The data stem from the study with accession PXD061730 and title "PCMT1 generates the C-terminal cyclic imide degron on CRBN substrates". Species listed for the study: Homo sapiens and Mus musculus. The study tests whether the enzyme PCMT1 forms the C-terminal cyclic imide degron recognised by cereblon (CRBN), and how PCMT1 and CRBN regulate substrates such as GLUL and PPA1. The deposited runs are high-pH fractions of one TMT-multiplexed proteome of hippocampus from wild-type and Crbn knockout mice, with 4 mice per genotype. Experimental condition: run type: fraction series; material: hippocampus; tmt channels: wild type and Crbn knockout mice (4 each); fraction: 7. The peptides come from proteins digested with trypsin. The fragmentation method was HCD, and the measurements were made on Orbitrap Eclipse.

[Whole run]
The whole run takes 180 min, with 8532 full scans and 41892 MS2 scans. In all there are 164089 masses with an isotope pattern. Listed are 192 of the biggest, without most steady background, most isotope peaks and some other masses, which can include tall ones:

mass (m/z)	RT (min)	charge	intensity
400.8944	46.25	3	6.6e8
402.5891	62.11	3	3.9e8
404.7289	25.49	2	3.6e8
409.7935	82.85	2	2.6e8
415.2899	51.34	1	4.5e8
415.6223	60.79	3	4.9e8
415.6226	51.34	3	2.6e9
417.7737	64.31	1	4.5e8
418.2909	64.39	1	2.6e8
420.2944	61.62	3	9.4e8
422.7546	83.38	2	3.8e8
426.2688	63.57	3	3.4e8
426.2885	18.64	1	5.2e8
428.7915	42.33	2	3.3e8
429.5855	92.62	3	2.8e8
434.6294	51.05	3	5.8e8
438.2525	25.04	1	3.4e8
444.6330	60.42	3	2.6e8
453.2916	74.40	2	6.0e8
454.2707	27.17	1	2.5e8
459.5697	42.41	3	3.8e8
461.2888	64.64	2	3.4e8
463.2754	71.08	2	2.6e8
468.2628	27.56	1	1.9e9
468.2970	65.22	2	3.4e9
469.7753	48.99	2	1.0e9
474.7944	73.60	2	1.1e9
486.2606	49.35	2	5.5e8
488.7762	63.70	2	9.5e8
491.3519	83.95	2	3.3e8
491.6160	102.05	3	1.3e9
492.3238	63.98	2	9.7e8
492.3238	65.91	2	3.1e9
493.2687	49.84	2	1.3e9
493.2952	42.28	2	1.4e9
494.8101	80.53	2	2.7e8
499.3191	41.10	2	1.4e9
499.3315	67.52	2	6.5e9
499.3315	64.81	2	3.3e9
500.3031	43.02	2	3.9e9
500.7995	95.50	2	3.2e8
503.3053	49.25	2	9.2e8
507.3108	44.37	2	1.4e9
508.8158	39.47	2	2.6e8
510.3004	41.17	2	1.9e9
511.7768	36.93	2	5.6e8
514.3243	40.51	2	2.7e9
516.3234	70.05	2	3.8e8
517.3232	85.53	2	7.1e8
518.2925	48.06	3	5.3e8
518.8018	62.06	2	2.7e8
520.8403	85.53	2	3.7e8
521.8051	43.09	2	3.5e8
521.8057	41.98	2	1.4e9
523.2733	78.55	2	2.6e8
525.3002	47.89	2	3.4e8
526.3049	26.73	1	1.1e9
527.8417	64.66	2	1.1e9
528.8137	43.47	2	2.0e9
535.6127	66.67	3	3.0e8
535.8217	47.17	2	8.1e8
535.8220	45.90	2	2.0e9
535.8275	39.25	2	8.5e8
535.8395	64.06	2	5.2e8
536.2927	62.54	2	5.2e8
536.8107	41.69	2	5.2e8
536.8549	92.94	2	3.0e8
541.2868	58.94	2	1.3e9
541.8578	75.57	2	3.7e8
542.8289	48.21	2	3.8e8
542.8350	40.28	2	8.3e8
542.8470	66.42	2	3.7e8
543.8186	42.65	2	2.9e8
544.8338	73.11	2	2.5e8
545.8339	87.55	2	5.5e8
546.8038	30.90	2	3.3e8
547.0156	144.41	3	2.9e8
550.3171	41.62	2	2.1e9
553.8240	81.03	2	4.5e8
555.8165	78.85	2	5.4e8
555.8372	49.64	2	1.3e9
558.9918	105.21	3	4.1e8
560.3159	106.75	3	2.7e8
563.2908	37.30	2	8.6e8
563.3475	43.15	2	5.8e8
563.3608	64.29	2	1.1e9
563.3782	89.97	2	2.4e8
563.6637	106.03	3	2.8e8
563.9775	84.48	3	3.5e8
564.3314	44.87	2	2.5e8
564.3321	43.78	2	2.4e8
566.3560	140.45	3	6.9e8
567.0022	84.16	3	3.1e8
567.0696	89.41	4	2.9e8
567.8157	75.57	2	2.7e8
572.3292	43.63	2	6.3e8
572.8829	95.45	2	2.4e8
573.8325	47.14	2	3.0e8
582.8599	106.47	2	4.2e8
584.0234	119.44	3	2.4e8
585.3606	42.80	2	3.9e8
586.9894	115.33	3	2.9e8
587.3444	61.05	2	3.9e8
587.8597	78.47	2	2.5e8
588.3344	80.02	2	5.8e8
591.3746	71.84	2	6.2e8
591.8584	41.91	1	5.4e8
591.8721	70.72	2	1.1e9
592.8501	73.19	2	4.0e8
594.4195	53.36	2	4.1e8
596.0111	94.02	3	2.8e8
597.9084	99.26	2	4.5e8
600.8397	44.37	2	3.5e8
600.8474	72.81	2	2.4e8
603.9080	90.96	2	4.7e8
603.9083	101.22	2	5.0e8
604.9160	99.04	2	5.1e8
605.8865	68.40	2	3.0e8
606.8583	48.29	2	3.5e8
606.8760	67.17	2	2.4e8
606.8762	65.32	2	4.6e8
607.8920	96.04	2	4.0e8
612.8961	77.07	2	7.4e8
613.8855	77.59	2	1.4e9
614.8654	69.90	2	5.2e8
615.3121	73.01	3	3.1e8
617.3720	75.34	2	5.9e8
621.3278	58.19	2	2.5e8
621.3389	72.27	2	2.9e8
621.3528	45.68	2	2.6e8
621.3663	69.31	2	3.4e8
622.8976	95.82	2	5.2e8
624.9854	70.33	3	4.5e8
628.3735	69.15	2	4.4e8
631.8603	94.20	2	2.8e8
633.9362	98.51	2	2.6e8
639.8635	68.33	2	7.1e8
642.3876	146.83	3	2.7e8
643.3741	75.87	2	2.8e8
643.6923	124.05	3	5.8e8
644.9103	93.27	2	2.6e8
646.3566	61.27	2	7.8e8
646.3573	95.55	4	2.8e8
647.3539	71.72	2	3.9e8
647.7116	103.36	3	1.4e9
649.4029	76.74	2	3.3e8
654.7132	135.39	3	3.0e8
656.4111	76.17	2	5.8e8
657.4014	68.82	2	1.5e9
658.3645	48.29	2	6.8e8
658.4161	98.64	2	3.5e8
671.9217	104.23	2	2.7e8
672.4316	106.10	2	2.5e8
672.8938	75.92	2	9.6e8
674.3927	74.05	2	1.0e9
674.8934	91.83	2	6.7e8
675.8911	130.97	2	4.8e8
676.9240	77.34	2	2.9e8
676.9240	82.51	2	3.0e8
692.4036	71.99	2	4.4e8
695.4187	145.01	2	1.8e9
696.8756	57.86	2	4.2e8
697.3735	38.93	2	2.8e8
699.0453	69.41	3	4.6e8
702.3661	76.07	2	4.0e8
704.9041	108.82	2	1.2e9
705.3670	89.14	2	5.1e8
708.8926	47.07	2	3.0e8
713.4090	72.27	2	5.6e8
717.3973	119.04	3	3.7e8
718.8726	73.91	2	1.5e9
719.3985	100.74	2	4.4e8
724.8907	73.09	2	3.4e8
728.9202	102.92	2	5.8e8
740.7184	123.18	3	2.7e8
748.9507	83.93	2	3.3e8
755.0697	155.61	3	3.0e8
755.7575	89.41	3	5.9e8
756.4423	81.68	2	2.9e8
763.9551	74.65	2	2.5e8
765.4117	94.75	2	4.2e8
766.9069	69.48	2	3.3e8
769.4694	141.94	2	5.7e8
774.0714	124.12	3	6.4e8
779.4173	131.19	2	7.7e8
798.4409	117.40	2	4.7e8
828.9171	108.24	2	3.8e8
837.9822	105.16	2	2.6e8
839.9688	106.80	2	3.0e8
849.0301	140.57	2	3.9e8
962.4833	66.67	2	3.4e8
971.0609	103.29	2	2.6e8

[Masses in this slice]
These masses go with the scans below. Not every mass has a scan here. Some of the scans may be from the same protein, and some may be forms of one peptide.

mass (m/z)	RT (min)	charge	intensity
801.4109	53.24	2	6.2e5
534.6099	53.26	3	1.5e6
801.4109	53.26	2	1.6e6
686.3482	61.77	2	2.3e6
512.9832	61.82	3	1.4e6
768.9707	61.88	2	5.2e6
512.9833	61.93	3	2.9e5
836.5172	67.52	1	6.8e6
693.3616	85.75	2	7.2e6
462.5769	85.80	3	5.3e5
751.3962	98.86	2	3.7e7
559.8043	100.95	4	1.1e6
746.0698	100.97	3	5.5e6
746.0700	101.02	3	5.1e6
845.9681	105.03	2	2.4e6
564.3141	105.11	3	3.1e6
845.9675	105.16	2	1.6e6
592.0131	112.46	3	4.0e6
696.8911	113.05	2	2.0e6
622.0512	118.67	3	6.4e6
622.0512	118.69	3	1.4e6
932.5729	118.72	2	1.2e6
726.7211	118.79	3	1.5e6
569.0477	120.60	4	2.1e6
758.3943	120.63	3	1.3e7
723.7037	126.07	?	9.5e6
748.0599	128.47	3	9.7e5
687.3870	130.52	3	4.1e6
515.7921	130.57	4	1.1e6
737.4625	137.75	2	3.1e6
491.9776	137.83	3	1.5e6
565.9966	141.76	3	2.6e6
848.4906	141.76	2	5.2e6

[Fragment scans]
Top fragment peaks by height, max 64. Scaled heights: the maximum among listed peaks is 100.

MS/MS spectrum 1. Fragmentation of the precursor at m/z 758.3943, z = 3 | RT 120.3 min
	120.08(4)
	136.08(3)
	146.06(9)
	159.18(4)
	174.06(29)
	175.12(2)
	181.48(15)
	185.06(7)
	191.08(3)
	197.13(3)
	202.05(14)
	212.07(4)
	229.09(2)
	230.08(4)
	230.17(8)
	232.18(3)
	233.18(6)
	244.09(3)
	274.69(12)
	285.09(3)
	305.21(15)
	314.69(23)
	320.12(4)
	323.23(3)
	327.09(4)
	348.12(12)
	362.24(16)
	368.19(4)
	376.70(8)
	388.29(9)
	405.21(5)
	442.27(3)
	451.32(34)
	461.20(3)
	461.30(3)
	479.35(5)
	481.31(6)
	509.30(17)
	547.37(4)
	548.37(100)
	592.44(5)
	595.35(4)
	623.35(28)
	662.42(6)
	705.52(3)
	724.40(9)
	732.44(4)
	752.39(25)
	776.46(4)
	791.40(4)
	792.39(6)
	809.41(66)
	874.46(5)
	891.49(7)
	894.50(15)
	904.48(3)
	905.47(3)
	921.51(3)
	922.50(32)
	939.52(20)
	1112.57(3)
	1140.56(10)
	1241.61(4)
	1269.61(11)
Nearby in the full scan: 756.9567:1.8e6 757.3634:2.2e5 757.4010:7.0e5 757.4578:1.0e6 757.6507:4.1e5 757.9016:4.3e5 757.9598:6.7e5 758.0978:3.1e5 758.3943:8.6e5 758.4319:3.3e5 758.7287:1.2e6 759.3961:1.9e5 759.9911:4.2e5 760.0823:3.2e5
Peak identities:
548.37: y2
809.41: b5
451.32: y1
922.50: b6
623.35: b3
752.39: b4
509.30: b2
362.24: b1
305.21: intact tag
894.50: a6
274.69: y2^2+
348.12: W(diox)E internal
1269.61: b8
1140.56: b7
724.40: a4
891.49: y5
662.42: y3
481.31: a2
792.39: b5-17
874.46: y5-17
776.46: y4
1241.61: a8
120.08: immonium F
320.12: W(diox)E-28 internal
230.08: DN internal
791.40: b5-18
595.35: a3
1112.57: a7
905.47: b6-17
244.09: NE internal
904.48: b6-18
461.20: LW(diox)E internal
229.09: NN internal
First choice: (tmtpro)-GFNEGLW(diox)EIDNNPK(tmtpro)
Confidence in the match: very likely

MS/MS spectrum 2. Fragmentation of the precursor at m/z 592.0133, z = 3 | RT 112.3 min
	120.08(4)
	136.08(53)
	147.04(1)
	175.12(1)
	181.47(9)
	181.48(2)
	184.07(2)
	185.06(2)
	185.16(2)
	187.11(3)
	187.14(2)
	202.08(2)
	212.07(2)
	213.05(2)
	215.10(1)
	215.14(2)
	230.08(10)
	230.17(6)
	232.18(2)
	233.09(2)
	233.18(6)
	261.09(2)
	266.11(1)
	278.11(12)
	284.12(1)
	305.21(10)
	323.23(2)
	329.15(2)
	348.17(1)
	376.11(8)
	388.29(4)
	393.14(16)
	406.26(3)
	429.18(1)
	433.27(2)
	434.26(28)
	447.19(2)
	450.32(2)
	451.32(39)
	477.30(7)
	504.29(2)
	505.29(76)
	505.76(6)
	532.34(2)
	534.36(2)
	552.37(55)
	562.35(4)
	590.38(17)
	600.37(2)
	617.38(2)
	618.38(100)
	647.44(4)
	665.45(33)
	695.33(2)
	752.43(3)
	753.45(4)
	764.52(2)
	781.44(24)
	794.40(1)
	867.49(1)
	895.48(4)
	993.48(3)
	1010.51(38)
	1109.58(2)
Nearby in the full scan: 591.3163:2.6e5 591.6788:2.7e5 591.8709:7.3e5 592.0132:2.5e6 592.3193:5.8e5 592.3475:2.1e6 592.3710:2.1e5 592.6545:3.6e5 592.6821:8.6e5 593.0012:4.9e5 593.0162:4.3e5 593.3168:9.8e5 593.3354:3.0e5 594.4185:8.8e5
Peak identities:
618.38: b3
505.29: b2
552.37: y2
136.08: immonium Y
451.32: y1
1010.51: b6
665.45: y3
434.26: b1
781.44: b4
590.38: a3
393.14: YND internal
278.11: YN internal
230.08: ND internal
305.21: intact tag
477.30: a2
753.45: a4
647.44: y3-18
895.48: b5
406.26: a1
187.11: DV-28 internal
993.48: b6-17
202.08: ND-28 internal
764.52: y4
600.37: b3-18
187.14: LT-28 internal
534.36: y2-18
1109.58: b7
329.15: NDV internal
215.14: LT internal
867.49: a5
215.10: DV internal
First choice: (tmtpro)-EAIYNDVLTK(tmtpro)
Confidence in the match: near certain

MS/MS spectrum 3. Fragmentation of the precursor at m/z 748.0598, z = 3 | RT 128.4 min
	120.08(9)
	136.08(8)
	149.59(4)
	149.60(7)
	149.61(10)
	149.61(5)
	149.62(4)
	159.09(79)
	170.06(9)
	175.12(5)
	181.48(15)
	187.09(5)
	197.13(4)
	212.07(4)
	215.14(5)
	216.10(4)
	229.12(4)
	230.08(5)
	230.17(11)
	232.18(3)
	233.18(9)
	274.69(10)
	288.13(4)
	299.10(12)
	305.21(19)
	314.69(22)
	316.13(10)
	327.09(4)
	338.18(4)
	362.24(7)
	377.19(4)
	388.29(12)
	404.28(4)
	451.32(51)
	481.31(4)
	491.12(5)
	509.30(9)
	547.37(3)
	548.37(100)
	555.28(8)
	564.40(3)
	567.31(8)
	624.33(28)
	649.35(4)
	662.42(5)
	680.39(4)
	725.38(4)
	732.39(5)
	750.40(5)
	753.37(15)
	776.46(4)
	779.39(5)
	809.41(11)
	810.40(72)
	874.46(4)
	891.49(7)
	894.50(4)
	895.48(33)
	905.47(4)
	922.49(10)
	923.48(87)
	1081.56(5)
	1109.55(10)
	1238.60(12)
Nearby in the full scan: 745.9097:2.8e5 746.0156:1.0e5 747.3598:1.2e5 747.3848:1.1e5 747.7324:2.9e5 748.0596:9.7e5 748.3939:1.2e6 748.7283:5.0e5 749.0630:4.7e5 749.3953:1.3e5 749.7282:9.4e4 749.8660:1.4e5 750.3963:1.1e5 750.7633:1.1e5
Compared with scan 1, the neutral mass is about 31.00 Da lighter. The peaks in common include scan 1's b1, b2, y1, y2, y2^2+, y3, y4 and y5. Moved by the same mass: that scan's b7 to 1109.55, b8 to 1238.60.
Peak identities:
548.37: y2
923.48: b6
159.09: immonium W
810.40: b5
451.32: y1
895.48: a6
624.33: b3
305.21: intact tag
753.37: b4
1238.60: b8
316.13: WE internal
1109.55: b7
274.69: y2^2+
509.30: b2
120.08: immonium F
567.31: y7^2+
362.24: b1
891.49: y5
1081.56: a7
230.08: DN internal
662.42: y3
725.38: a4
776.46: y4
874.46: y5-17
905.47: b6-18
288.13: WE-28 internal
481.31: a2
229.12: ID internal
First choice: (tmtpro)-GFN(deam)EGLWEIDNNPK(tmtpro)
Confidence in the match: near certain

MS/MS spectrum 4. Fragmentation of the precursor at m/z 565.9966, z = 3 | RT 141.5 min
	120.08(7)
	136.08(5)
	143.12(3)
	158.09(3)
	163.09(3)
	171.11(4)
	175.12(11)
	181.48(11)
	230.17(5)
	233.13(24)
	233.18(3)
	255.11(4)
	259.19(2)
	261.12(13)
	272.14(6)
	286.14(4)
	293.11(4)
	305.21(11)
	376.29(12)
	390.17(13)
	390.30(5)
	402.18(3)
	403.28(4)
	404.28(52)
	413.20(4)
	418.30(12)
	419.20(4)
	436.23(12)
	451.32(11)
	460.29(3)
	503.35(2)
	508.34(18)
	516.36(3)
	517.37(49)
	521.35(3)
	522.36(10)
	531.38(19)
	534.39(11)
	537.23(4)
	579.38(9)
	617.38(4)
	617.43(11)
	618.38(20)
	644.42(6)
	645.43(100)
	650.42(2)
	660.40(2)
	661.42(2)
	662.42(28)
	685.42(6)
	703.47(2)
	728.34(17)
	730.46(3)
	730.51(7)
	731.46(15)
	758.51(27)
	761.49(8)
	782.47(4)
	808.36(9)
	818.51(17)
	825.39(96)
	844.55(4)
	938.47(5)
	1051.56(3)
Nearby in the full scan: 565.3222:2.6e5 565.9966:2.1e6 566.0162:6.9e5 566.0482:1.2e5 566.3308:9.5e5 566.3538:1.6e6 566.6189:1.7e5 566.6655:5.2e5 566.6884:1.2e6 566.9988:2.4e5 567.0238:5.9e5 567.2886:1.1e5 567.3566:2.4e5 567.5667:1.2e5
Peak identities:
645.43: b3
825.39: y6
404.28: b1
517.37: b2
758.51: b4
233.13: PY-28 internal
728.34: y5
390.17: PYE internal
261.12: PY internal
376.29: a1
436.23: y3
617.43: a3
175.12: y1
305.21: intact tag
808.36: y6-17
120.08: immonium F
730.51: a4
272.14: y2-17
938.47: y7
136.08: immonium Y
413.20: y6^2+
293.11: YE internal
419.20: y3-17
537.23: PYEF internal
158.09: y1-17
1051.56: y8
First choice: (tmtpro)-VLQIIPYEFNR
Confidence in the match: near certain

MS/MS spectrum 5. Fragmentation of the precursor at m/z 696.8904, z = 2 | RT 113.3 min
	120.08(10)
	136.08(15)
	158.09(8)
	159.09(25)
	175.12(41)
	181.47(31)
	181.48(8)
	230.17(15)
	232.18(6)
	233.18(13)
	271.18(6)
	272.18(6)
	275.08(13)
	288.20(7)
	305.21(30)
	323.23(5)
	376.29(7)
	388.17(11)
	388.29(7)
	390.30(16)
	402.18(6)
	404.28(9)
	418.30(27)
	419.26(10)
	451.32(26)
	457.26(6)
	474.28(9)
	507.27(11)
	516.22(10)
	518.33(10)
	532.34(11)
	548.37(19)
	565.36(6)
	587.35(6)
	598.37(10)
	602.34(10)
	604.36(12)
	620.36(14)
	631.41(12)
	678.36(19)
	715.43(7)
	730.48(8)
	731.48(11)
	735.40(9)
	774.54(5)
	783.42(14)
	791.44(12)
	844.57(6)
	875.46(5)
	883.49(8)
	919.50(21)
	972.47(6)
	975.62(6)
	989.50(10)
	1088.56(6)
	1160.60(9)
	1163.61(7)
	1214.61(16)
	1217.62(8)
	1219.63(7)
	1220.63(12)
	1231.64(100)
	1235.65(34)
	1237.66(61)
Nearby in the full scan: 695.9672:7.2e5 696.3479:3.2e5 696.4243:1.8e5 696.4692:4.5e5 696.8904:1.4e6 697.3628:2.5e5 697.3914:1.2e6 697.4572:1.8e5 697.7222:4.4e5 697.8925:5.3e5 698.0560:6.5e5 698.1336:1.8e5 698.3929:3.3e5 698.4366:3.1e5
Peak identities:
175.12: y1
305.21: intact tag
159.09: immonium W
919.50: b5
678.36: b3
791.44: b4
388.17: NC(cam)L internal
989.50: y7
602.34: y4
516.22: NC(cam)LQ internal
518.33: b2
404.28: b1
474.28: y3
158.09: y1-17
288.20: y2
715.43: y5
376.29: a1
972.47: y7-17
271.18: y2-17
457.26: y3-17
402.18: C(cam)LQ internal
875.46: y6
First choice: (tmtpro)-VNC(cam)LQWIR
Confidence in the match: near certain

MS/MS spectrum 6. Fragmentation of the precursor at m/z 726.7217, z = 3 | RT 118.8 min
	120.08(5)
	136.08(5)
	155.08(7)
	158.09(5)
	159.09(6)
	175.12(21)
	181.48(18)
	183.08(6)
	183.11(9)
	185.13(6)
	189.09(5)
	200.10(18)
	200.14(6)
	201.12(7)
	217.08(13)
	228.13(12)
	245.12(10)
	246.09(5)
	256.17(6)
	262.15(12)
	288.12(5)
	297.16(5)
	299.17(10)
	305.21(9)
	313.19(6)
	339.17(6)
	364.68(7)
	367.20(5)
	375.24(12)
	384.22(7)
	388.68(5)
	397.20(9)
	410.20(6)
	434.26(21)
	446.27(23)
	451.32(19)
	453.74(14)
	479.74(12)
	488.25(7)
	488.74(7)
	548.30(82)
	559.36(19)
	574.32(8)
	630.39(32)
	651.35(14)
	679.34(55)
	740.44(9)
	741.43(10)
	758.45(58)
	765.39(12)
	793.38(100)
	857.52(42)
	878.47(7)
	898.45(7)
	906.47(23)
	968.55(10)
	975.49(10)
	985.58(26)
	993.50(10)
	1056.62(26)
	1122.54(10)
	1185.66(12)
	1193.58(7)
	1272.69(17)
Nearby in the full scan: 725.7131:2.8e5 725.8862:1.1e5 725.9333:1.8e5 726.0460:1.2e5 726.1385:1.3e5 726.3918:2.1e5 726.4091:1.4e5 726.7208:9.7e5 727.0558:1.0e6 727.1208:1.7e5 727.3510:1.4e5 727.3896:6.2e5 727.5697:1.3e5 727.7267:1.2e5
Peak identities:
793.38: b4
548.30: b2
758.45: y7
679.34: b3
857.52: y8
630.39: y6
985.58: y9
1056.62: y10
446.27: y4
906.47: b5
434.26: b1
175.12: y1
559.36: y5
200.10: AQ internal
1272.69: y12
651.35: a3
217.08: SE internal
262.15: y2
1185.66: y11
228.13: NL internal
765.39: a4
375.24: y3
968.55: y9-17
1122.54: b7
741.43: y7-17
975.49: b6-18
993.50: b6
299.17: AQV internal
245.12: y2-17
305.21: intact tag
183.11: LS-18 internal
740.44: y7-18
1193.58: b8
384.22: QALA internal
878.47: a5
201.12: LS internal
200.14: NL-28 internal
185.13: AL internal
313.19: QAL internal
256.17: ALA internal
158.09: y1-17
246.09: NM internal
288.12: SEA internal
189.09: SE-28 internal
First choice: (tmtpro)-ENMNLSEAQVQALALSR
Confidence in the match: near certain

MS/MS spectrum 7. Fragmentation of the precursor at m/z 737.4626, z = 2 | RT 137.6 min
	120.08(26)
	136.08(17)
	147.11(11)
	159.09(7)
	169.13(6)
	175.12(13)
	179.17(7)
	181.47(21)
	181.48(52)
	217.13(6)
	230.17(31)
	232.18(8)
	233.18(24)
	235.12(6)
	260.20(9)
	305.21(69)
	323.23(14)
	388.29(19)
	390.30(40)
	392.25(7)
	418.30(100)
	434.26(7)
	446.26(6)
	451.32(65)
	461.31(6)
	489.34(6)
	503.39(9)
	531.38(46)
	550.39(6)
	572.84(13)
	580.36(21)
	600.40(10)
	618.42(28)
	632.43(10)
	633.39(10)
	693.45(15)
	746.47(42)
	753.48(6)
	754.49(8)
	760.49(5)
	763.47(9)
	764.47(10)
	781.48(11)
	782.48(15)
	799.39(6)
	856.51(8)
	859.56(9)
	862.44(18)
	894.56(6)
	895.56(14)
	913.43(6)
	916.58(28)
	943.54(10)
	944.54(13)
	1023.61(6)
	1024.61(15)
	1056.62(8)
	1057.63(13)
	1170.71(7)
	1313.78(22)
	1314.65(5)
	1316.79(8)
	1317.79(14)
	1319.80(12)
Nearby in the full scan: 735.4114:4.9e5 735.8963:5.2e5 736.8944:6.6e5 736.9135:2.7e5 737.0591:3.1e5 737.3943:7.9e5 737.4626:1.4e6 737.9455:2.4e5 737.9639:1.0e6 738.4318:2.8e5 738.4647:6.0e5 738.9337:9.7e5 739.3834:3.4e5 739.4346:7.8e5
Peak identities:
418.30: b1
305.21: intact tag
451.32: y1
531.38: b2
390.30: a1
618.42: b3
580.36: y2
136.08: immonium Y
693.45: y3
944.54: y5 iso1
781.48: b4
943.54: y5
600.40: b3-18
503.39: a2
763.47: b4-18
856.51: y4
1056.62: y6
894.56: b5
1023.61: b6
753.48: a4
First choice: (tmtpro)-LLSYLEK(tmtpro)
Confidence in the match: very likely

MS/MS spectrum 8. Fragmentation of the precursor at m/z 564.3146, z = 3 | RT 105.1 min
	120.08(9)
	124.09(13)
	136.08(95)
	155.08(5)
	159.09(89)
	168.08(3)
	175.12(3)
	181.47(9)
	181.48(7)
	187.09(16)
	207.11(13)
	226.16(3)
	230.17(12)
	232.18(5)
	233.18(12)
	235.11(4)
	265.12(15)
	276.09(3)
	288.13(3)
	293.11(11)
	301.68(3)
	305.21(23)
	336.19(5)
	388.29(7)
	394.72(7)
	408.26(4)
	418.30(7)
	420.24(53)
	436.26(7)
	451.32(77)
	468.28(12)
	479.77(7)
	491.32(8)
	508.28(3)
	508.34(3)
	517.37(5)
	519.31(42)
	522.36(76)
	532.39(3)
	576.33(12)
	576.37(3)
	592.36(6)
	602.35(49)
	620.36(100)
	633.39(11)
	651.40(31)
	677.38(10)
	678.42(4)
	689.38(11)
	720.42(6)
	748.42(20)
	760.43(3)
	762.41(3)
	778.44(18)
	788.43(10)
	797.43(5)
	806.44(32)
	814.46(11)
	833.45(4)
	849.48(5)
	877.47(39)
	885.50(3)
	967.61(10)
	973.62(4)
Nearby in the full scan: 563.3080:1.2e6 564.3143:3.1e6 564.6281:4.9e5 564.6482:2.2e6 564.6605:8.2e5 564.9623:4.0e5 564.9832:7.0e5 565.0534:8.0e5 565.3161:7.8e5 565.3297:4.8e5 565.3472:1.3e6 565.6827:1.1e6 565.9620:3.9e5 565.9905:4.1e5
Peak identities:
620.36: b3
136.08: immonium Y
159.09: immonium W
451.32: y1
522.36: y2
420.24: b1
602.35: b3-18
519.31: b2
877.47: b5
806.44: b4
651.40: y3
305.21: intact tag
778.44: a4
265.12: YE-28 internal
207.11: AY-28 internal
814.46: y4
633.39: y3-18
293.11: YE internal
788.43: b4-18
491.32: a2
592.36: a3
849.48: a5
797.43: y4-17
235.11: AY internal
885.50: y5
226.16: y1^2+
288.13: TW internal
First choice: (tmtpro)-DVTWAYEAK(tmtpro)
Confidence in the match: near certain

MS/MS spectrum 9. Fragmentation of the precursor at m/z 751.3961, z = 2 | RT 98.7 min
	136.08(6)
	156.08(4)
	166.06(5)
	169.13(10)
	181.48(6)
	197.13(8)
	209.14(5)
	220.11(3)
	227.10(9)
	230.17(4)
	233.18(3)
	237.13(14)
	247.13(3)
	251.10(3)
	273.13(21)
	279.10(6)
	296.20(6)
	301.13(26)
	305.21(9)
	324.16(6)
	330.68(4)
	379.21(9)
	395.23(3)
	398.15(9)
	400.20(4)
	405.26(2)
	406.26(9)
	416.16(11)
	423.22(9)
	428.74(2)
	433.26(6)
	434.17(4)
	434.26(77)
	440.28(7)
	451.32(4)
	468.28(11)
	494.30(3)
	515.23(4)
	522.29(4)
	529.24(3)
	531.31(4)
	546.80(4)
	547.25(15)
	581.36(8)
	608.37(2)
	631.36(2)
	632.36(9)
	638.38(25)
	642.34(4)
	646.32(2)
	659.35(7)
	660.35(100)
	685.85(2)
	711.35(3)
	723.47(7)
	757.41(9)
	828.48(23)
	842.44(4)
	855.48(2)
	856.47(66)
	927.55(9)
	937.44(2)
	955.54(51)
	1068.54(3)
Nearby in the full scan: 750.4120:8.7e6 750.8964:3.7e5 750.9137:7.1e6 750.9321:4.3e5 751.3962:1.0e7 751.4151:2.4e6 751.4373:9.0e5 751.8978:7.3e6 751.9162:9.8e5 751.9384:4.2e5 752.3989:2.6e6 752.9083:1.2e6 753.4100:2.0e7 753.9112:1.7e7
Peak identities:
660.35: b3
434.26: b1
856.47: b5
955.54: b6
301.13: HY internal
828.48: a5
273.13: HY-28 internal
547.25: y4
237.13: VH internal
416.16: HYD internal
169.13: PV-28 internal
927.55: a6
406.26: a1
632.36: a3
757.41: b4
227.10: PE internal
305.21: intact tag
423.22: PEPV internal
197.13: PV internal
659.35: PEPVVH internal
433.26: PVVH internal
324.16: PEP internal
279.10: YD internal
296.20: PVV internal
136.08: immonium Y
209.14: VH-28 internal
546.80: b7^2+
522.29: PEPVV internal
400.20: VHY internal
842.44: y7
515.23: VHYD internal
531.31: b2
642.34: b3-18
711.35: PVVHYD internal
251.10: YD-28 internal
529.24: y4-18
1068.54: y9
247.13: y2
685.85: b9^2+
646.32: y5
First choice: (tmtpro)-EPEPVVHYDI
Confidence in the match: near certain

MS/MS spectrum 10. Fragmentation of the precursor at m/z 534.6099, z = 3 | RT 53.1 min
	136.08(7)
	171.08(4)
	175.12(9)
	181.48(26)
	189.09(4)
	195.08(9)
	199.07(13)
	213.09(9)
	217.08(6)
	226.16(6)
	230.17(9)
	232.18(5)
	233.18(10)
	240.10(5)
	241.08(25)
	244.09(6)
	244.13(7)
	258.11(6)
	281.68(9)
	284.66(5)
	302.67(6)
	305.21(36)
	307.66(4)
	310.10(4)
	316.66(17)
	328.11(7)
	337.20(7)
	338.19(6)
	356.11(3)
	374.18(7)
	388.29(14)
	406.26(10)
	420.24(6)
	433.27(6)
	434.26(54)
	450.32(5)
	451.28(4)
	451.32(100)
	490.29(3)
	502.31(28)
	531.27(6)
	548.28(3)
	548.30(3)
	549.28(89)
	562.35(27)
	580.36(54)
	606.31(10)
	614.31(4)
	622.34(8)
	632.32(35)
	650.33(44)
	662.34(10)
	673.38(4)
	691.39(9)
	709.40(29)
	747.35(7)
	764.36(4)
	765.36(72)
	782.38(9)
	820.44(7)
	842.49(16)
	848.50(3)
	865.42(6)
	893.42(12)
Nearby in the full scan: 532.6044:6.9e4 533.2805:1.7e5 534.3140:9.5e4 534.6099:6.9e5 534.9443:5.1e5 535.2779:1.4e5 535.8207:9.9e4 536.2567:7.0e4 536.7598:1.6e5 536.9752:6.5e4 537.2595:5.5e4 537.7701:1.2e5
Peak identities:
451.32: y1
549.28: b2
765.36: b4
434.26: b1
580.36: y2
650.33: b3
305.21: intact tag
632.32: b3-18
709.40: y3
562.35: y2-18
199.07: DT-18 internal
893.42: b5
406.26: a1
281.68: y2-18^2+
691.39: y3-18
622.34: a3
820.44: y4-17
747.35: b4-18
531.27: b2-18
226.16: y1^2+
244.09: DQ internal
217.08: DT internal
258.11: QE internal
865.42: a5
240.10: QE-18 internal
189.09: DT-28 internal
First choice: (tmtpro)-EDTDQEEK(tmtpro)
Confidence in the match: near certain

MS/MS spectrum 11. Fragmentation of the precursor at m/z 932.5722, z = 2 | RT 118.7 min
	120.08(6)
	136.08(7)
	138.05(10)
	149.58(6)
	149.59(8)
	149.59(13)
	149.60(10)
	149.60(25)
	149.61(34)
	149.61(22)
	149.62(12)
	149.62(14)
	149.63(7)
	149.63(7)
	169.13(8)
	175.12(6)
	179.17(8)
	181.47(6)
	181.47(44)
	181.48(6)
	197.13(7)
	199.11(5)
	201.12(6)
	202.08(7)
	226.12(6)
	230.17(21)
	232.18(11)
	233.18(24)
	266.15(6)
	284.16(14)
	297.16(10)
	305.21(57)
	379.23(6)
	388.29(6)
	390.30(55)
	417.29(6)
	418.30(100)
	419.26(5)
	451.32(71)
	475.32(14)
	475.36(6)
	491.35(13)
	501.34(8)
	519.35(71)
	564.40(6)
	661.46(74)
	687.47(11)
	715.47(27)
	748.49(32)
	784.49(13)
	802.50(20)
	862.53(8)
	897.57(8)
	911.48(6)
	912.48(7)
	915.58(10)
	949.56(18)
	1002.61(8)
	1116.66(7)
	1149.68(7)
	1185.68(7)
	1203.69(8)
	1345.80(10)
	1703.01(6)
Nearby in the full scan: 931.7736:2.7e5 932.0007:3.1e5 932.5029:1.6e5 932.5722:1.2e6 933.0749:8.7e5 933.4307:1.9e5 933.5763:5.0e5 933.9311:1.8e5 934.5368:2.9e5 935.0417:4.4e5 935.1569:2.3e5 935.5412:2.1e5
Peak identities:
418.30: b1
661.46: y3
451.32: y1
519.35: b2
305.21: intact tag
390.30: a1
748.49: y4
715.47: b4
802.50: b5
949.56: y6
284.16: PVS internal
784.49: b5-18
491.35: a2
687.47: a4
1345.80: y10
915.58: b6
862.53: y5
169.13: PV-28 internal
897.57: b6-18
1203.69: b9
1002.61: b7
501.34: b2-18
1149.68: y8
1116.66: b8
197.13: PV internal
1185.68: b9-18
202.08: SN internal
266.15: PVS-18 internal
564.40: y2
201.12: SL internal
199.11: TP internal
First choice: (tmtpro)-LTPVSLSNSPIK(tmtpro)
Confidence in the match: near certain

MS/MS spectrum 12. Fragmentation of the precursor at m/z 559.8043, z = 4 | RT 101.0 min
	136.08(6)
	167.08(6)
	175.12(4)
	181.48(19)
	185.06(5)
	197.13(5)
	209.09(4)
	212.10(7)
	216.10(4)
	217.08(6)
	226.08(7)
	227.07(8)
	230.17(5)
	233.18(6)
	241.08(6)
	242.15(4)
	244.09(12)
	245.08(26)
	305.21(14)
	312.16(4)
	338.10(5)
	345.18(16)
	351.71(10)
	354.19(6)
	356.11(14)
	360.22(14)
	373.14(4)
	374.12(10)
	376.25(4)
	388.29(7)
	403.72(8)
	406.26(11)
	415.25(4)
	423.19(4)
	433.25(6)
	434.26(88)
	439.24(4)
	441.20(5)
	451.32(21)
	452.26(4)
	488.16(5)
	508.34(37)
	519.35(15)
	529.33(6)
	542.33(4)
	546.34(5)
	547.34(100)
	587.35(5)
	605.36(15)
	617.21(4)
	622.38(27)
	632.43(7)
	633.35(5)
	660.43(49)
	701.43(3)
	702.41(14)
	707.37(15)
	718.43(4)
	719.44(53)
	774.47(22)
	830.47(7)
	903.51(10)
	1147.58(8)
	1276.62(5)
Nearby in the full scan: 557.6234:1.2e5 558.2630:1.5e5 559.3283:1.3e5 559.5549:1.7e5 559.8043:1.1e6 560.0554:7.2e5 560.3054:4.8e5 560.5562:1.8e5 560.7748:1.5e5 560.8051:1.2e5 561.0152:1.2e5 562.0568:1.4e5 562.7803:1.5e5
Peak identities:
547.34: b2
434.26: b1
719.44: y4
660.43: b3
508.34: y2
622.38: y3
245.08: ED internal
774.47: b4
451.32: y1
519.35: a2
605.36: y3-17
360.22: y4^2+
305.21: intact tag
356.11: EED-18 internal
702.41: y4-17
244.09: NE internal
406.26: a1
374.12: EED internal
903.51: b5
351.71: y4-17^2+
1147.58: b7
227.07: ED-18 internal
212.10: PN internal
830.47: y5-17
632.43: a3
226.08: NE-18 internal
217.08: ED-28 internal
529.33: b2-18
1276.62: b8
488.16: NEED internal
373.14: NEE internal
216.10: NE-28 internal
242.15: IQ internal
701.43: y4-18
First choice: (tmtpro)-EILNEEDEIQPNGK(tmtpro)
Confidence in the match: near certain

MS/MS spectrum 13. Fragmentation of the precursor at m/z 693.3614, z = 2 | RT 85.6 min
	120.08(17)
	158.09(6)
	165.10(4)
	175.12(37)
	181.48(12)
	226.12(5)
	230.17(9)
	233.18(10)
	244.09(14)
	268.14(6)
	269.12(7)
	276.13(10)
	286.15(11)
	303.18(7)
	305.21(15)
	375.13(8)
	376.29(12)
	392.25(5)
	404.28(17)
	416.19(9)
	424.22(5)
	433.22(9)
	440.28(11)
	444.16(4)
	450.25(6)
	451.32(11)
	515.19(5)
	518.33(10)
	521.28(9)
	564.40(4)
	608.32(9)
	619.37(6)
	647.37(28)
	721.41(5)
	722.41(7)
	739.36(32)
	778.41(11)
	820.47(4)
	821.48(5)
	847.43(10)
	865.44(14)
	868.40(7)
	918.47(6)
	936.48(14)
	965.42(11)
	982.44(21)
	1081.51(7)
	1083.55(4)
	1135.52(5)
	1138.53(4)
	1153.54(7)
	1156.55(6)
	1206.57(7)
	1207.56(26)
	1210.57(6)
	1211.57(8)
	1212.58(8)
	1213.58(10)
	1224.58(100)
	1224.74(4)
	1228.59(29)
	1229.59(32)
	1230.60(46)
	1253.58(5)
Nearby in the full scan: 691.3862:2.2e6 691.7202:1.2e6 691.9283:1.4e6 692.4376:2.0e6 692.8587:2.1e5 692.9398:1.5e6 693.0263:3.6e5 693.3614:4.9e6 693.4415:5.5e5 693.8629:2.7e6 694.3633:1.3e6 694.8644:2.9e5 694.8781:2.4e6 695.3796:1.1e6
Peak identities:
175.12: y1
739.36: y6
647.37: b3
982.44: y8
404.28: b1
120.08: immonium F
305.21: intact tag
936.48: b6
865.44: b5
376.29: a1
286.15: y2-17
778.41: b4
965.42: y8-17
847.43: b5-18
518.33: b2
433.22: y3-17
608.32: y5
521.28: y4
375.13: NEM internal
303.18: y2
868.40: y7
918.47: b6-18
619.37: a3
158.09: y1-17
450.25: y3
1083.55: b7
First choice: (tmtpro)-VNEMSAFQR
Confidence in the match: near certain

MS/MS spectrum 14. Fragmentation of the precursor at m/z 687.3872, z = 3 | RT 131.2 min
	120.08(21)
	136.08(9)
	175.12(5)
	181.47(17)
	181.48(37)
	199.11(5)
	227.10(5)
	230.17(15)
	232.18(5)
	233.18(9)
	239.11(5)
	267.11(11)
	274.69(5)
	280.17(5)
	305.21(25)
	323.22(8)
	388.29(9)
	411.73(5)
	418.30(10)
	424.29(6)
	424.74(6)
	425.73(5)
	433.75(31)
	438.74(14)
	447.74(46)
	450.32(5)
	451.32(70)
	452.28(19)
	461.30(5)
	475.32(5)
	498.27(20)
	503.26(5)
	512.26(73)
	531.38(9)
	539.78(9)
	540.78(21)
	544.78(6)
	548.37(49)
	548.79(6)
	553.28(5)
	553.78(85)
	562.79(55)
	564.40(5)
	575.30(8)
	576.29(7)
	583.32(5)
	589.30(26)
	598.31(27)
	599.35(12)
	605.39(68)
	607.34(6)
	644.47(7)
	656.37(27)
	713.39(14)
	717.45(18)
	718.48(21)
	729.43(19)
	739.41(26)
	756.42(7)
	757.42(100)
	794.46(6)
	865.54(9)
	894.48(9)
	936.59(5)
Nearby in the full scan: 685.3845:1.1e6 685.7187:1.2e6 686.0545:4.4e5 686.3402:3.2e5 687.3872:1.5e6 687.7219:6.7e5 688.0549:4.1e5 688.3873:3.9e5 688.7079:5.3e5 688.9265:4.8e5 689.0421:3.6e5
Peak identities:
757.42: b4
553.78: b7-18^2+
512.26: b6^2+
451.32: y1
605.39: y3
562.79: b7^2+
548.37: y2
447.74: b5^2+
598.31: b8^2+
656.37: b3
589.30: b8-18^2+
739.41: b4-18
305.21: intact tag
718.48: y4
120.08: immonium F
729.43: a4
452.28: b1
438.74: b5-18^2+
599.35: b2
267.11: HE internal
894.48: b5
865.54: y5
424.29: a1
274.69: y2^2+
936.59: y6
239.11: TH internal
503.26: b6-18^2+
First choice: (tmtpro)-FFGTHETAFLGPK(tmtpro)
Confidence in the match: near certain

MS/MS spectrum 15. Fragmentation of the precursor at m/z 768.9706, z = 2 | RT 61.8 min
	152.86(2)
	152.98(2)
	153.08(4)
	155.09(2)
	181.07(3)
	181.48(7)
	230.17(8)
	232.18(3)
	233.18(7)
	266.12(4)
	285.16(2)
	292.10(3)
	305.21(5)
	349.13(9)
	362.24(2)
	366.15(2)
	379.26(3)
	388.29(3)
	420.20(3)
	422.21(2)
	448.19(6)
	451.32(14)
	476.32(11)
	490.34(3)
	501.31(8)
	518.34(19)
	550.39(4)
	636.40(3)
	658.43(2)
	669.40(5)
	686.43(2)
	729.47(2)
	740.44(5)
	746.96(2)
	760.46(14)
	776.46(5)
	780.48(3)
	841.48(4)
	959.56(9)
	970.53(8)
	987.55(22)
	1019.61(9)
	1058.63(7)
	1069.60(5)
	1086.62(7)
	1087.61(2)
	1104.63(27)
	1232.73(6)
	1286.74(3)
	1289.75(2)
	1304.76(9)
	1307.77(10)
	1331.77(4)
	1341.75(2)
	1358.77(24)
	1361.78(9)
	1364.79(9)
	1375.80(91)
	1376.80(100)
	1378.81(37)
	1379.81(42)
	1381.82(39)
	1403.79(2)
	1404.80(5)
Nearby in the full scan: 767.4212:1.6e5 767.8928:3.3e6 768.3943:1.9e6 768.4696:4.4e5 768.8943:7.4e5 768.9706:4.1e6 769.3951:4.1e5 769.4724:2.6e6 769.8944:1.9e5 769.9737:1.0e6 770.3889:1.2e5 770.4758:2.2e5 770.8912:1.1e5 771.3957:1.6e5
Peak identities:
987.55: b7
518.34: b2
451.32: y1
760.46: p-17^2+
959.56: a7
1019.61: y7
501.31: b2-17
970.53: b7-17
1058.63: a8
1086.62: b8
305.21: intact tag
1069.60: b8-17
740.44: b5-17
669.40: b4-17
550.39: y2
841.48: b6-17
490.34: a2
780.48: y4
658.43: a4
362.24: b1
686.43: b4
First choice: (tmtpro)-GRPAATEVK(tmtpro)
Confidence in the match: near certain

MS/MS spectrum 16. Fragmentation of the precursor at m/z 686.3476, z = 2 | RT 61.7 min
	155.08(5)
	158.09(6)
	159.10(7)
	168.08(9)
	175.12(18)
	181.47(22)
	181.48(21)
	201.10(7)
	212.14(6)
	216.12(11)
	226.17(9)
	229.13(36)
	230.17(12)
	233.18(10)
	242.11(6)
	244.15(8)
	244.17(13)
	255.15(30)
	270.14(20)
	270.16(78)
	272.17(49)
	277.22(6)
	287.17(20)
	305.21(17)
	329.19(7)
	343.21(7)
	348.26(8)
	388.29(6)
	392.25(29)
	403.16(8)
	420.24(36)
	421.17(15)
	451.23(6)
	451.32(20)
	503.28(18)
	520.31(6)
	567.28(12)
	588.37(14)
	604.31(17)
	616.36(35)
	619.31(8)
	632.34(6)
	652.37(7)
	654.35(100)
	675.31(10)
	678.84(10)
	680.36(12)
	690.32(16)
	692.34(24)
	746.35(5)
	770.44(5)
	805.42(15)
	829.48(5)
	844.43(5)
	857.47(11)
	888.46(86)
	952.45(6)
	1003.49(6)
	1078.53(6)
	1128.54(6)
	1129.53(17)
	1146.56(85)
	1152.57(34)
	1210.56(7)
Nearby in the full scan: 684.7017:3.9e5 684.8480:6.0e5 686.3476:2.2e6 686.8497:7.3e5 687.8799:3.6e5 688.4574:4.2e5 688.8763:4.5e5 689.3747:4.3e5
Peak identities:
654.35: p-64^2+
888.46: y8-64
272.17: y2
420.24: b1
616.36: b3-64
255.15: y2-17
392.25: a1
692.34: y6
175.12: y1
503.28: b2-64
305.21: intact tag
805.42: y7
421.17: P(ox)GSY internal
567.28: b2
680.36: b3
675.31: y6-17
652.37: a3
158.09: y1-17
952.45: y8
First choice: (tmtpro)-DM(ox)LP(ox)GSYPR
Confidence in the match: toss-up

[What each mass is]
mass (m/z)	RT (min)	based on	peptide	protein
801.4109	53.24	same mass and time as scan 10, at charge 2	(tmtpro)-EDTDQEEK(tmtpro)	Psip1
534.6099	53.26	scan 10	(tmtpro)-EDTDQEEK(tmtpro)	Psip1
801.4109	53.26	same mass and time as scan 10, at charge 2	(tmtpro)-EDTDQEEK(tmtpro)	Psip1
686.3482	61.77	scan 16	(tmtpro)-DM(ox)LP(ox)GSYPR (uncertain)	Ndufb8, if the peptide is right
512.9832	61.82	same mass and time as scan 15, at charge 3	(tmtpro)-GRPAATEVK(tmtpro)	Psip1
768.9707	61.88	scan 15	(tmtpro)-GRPAATEVK(tmtpro)	Psip1
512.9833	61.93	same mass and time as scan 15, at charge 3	(tmtpro)-GRPAATEVK(tmtpro)	Psip1
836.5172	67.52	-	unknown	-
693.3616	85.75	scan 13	(tmtpro)-VNEMSAFQR	Acsl3
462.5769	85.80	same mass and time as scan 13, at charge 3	(tmtpro)-VNEMSAFQR	Acsl3
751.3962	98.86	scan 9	(tmtpro)-EPEPVVHYDI	Ndufb8
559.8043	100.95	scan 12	(tmtpro)-EILNEEDEIQPNGK(tmtpro)	Acsl3
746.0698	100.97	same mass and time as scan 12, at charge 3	(tmtpro)-EILNEEDEIQPNGK(tmtpro)	Acsl3
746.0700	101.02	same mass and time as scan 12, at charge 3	(tmtpro)-EILNEEDEIQPNGK(tmtpro)	Acsl3
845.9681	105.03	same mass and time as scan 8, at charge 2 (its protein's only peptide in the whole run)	(tmtpro)-DVTWAYEAK(tmtpro)	F3 (rests on one peptide)
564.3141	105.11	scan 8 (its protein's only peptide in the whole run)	(tmtpro)-DVTWAYEAK(tmtpro)	F3 (rests on one peptide)
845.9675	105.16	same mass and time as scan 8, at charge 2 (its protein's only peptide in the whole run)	(tmtpro)-DVTWAYEAK(tmtpro)	F3 (rests on one peptide)
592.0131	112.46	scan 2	(tmtpro)-EAIYNDVLTK(tmtpro)	Atrx
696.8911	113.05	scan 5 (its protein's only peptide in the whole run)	(tmtpro)-VNC(cam)LQWIR	Elp2 (rests on one peptide)
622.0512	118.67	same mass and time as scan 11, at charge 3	(tmtpro)-LTPVSLSNSPIK(tmtpro)	Atrx
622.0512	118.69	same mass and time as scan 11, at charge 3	(tmtpro)-LTPVSLSNSPIK(tmtpro)	Atrx
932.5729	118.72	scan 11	(tmtpro)-LTPVSLSNSPIK(tmtpro)	Atrx
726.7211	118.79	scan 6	(tmtpro)-ENMNLSEAQVQALALSR	Atrx
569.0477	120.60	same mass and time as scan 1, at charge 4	(tmtpro)-GFNEGLW(diox)EIDNNPK(tmtpro)	Psip1
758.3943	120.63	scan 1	(tmtpro)-GFNEGLW(diox)EIDNNPK(tmtpro)	Psip1
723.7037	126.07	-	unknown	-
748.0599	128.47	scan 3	(tmtpro)-GFN(deam)EGLWEIDNNPK(tmtpro)	Psip1
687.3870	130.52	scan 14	(tmtpro)-FFGTHETAFLGPK(tmtpro)	Psip1 (or a close relative)
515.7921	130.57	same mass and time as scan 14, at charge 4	(tmtpro)-FFGTHETAFLGPK(tmtpro)	Psip1 (or a close relative)
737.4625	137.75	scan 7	(tmtpro)-LLSYLEK(tmtpro)	Dmd (or a close relative)
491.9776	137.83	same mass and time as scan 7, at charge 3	(tmtpro)-LLSYLEK(tmtpro)	Dmd (or a close relative)
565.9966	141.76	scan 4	(tmtpro)-VLQIIPYEFNR	Ptpra
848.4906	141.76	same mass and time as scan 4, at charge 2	(tmtpro)-VLQIIPYEFNR	Ptpra

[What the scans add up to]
- Scans 1, 3, 10, 14 and 15: 4 peptides of PC4 and SFRS1-interacting protein (Psip1, Q99JF8). These scans cover residues 44-56, 76-89, 120-127 and 180-188 of its 528 residues. 1 of the peptides could also come from a close relative.
- Scans 2, 6 and 11: 3 peptides of Transcriptional regulator ATRX (Atrx, Q61687). These scans cover residues 582-593, 2343-2359 and 2371-2380 of its 2476 residues.
- Scans 12 and 13: 2 peptides of Fatty acid CoA ligase Acsl3 (Acsl3, Q9CZW4). These scans cover residues 109-122 and 398-406 of its 720 residues.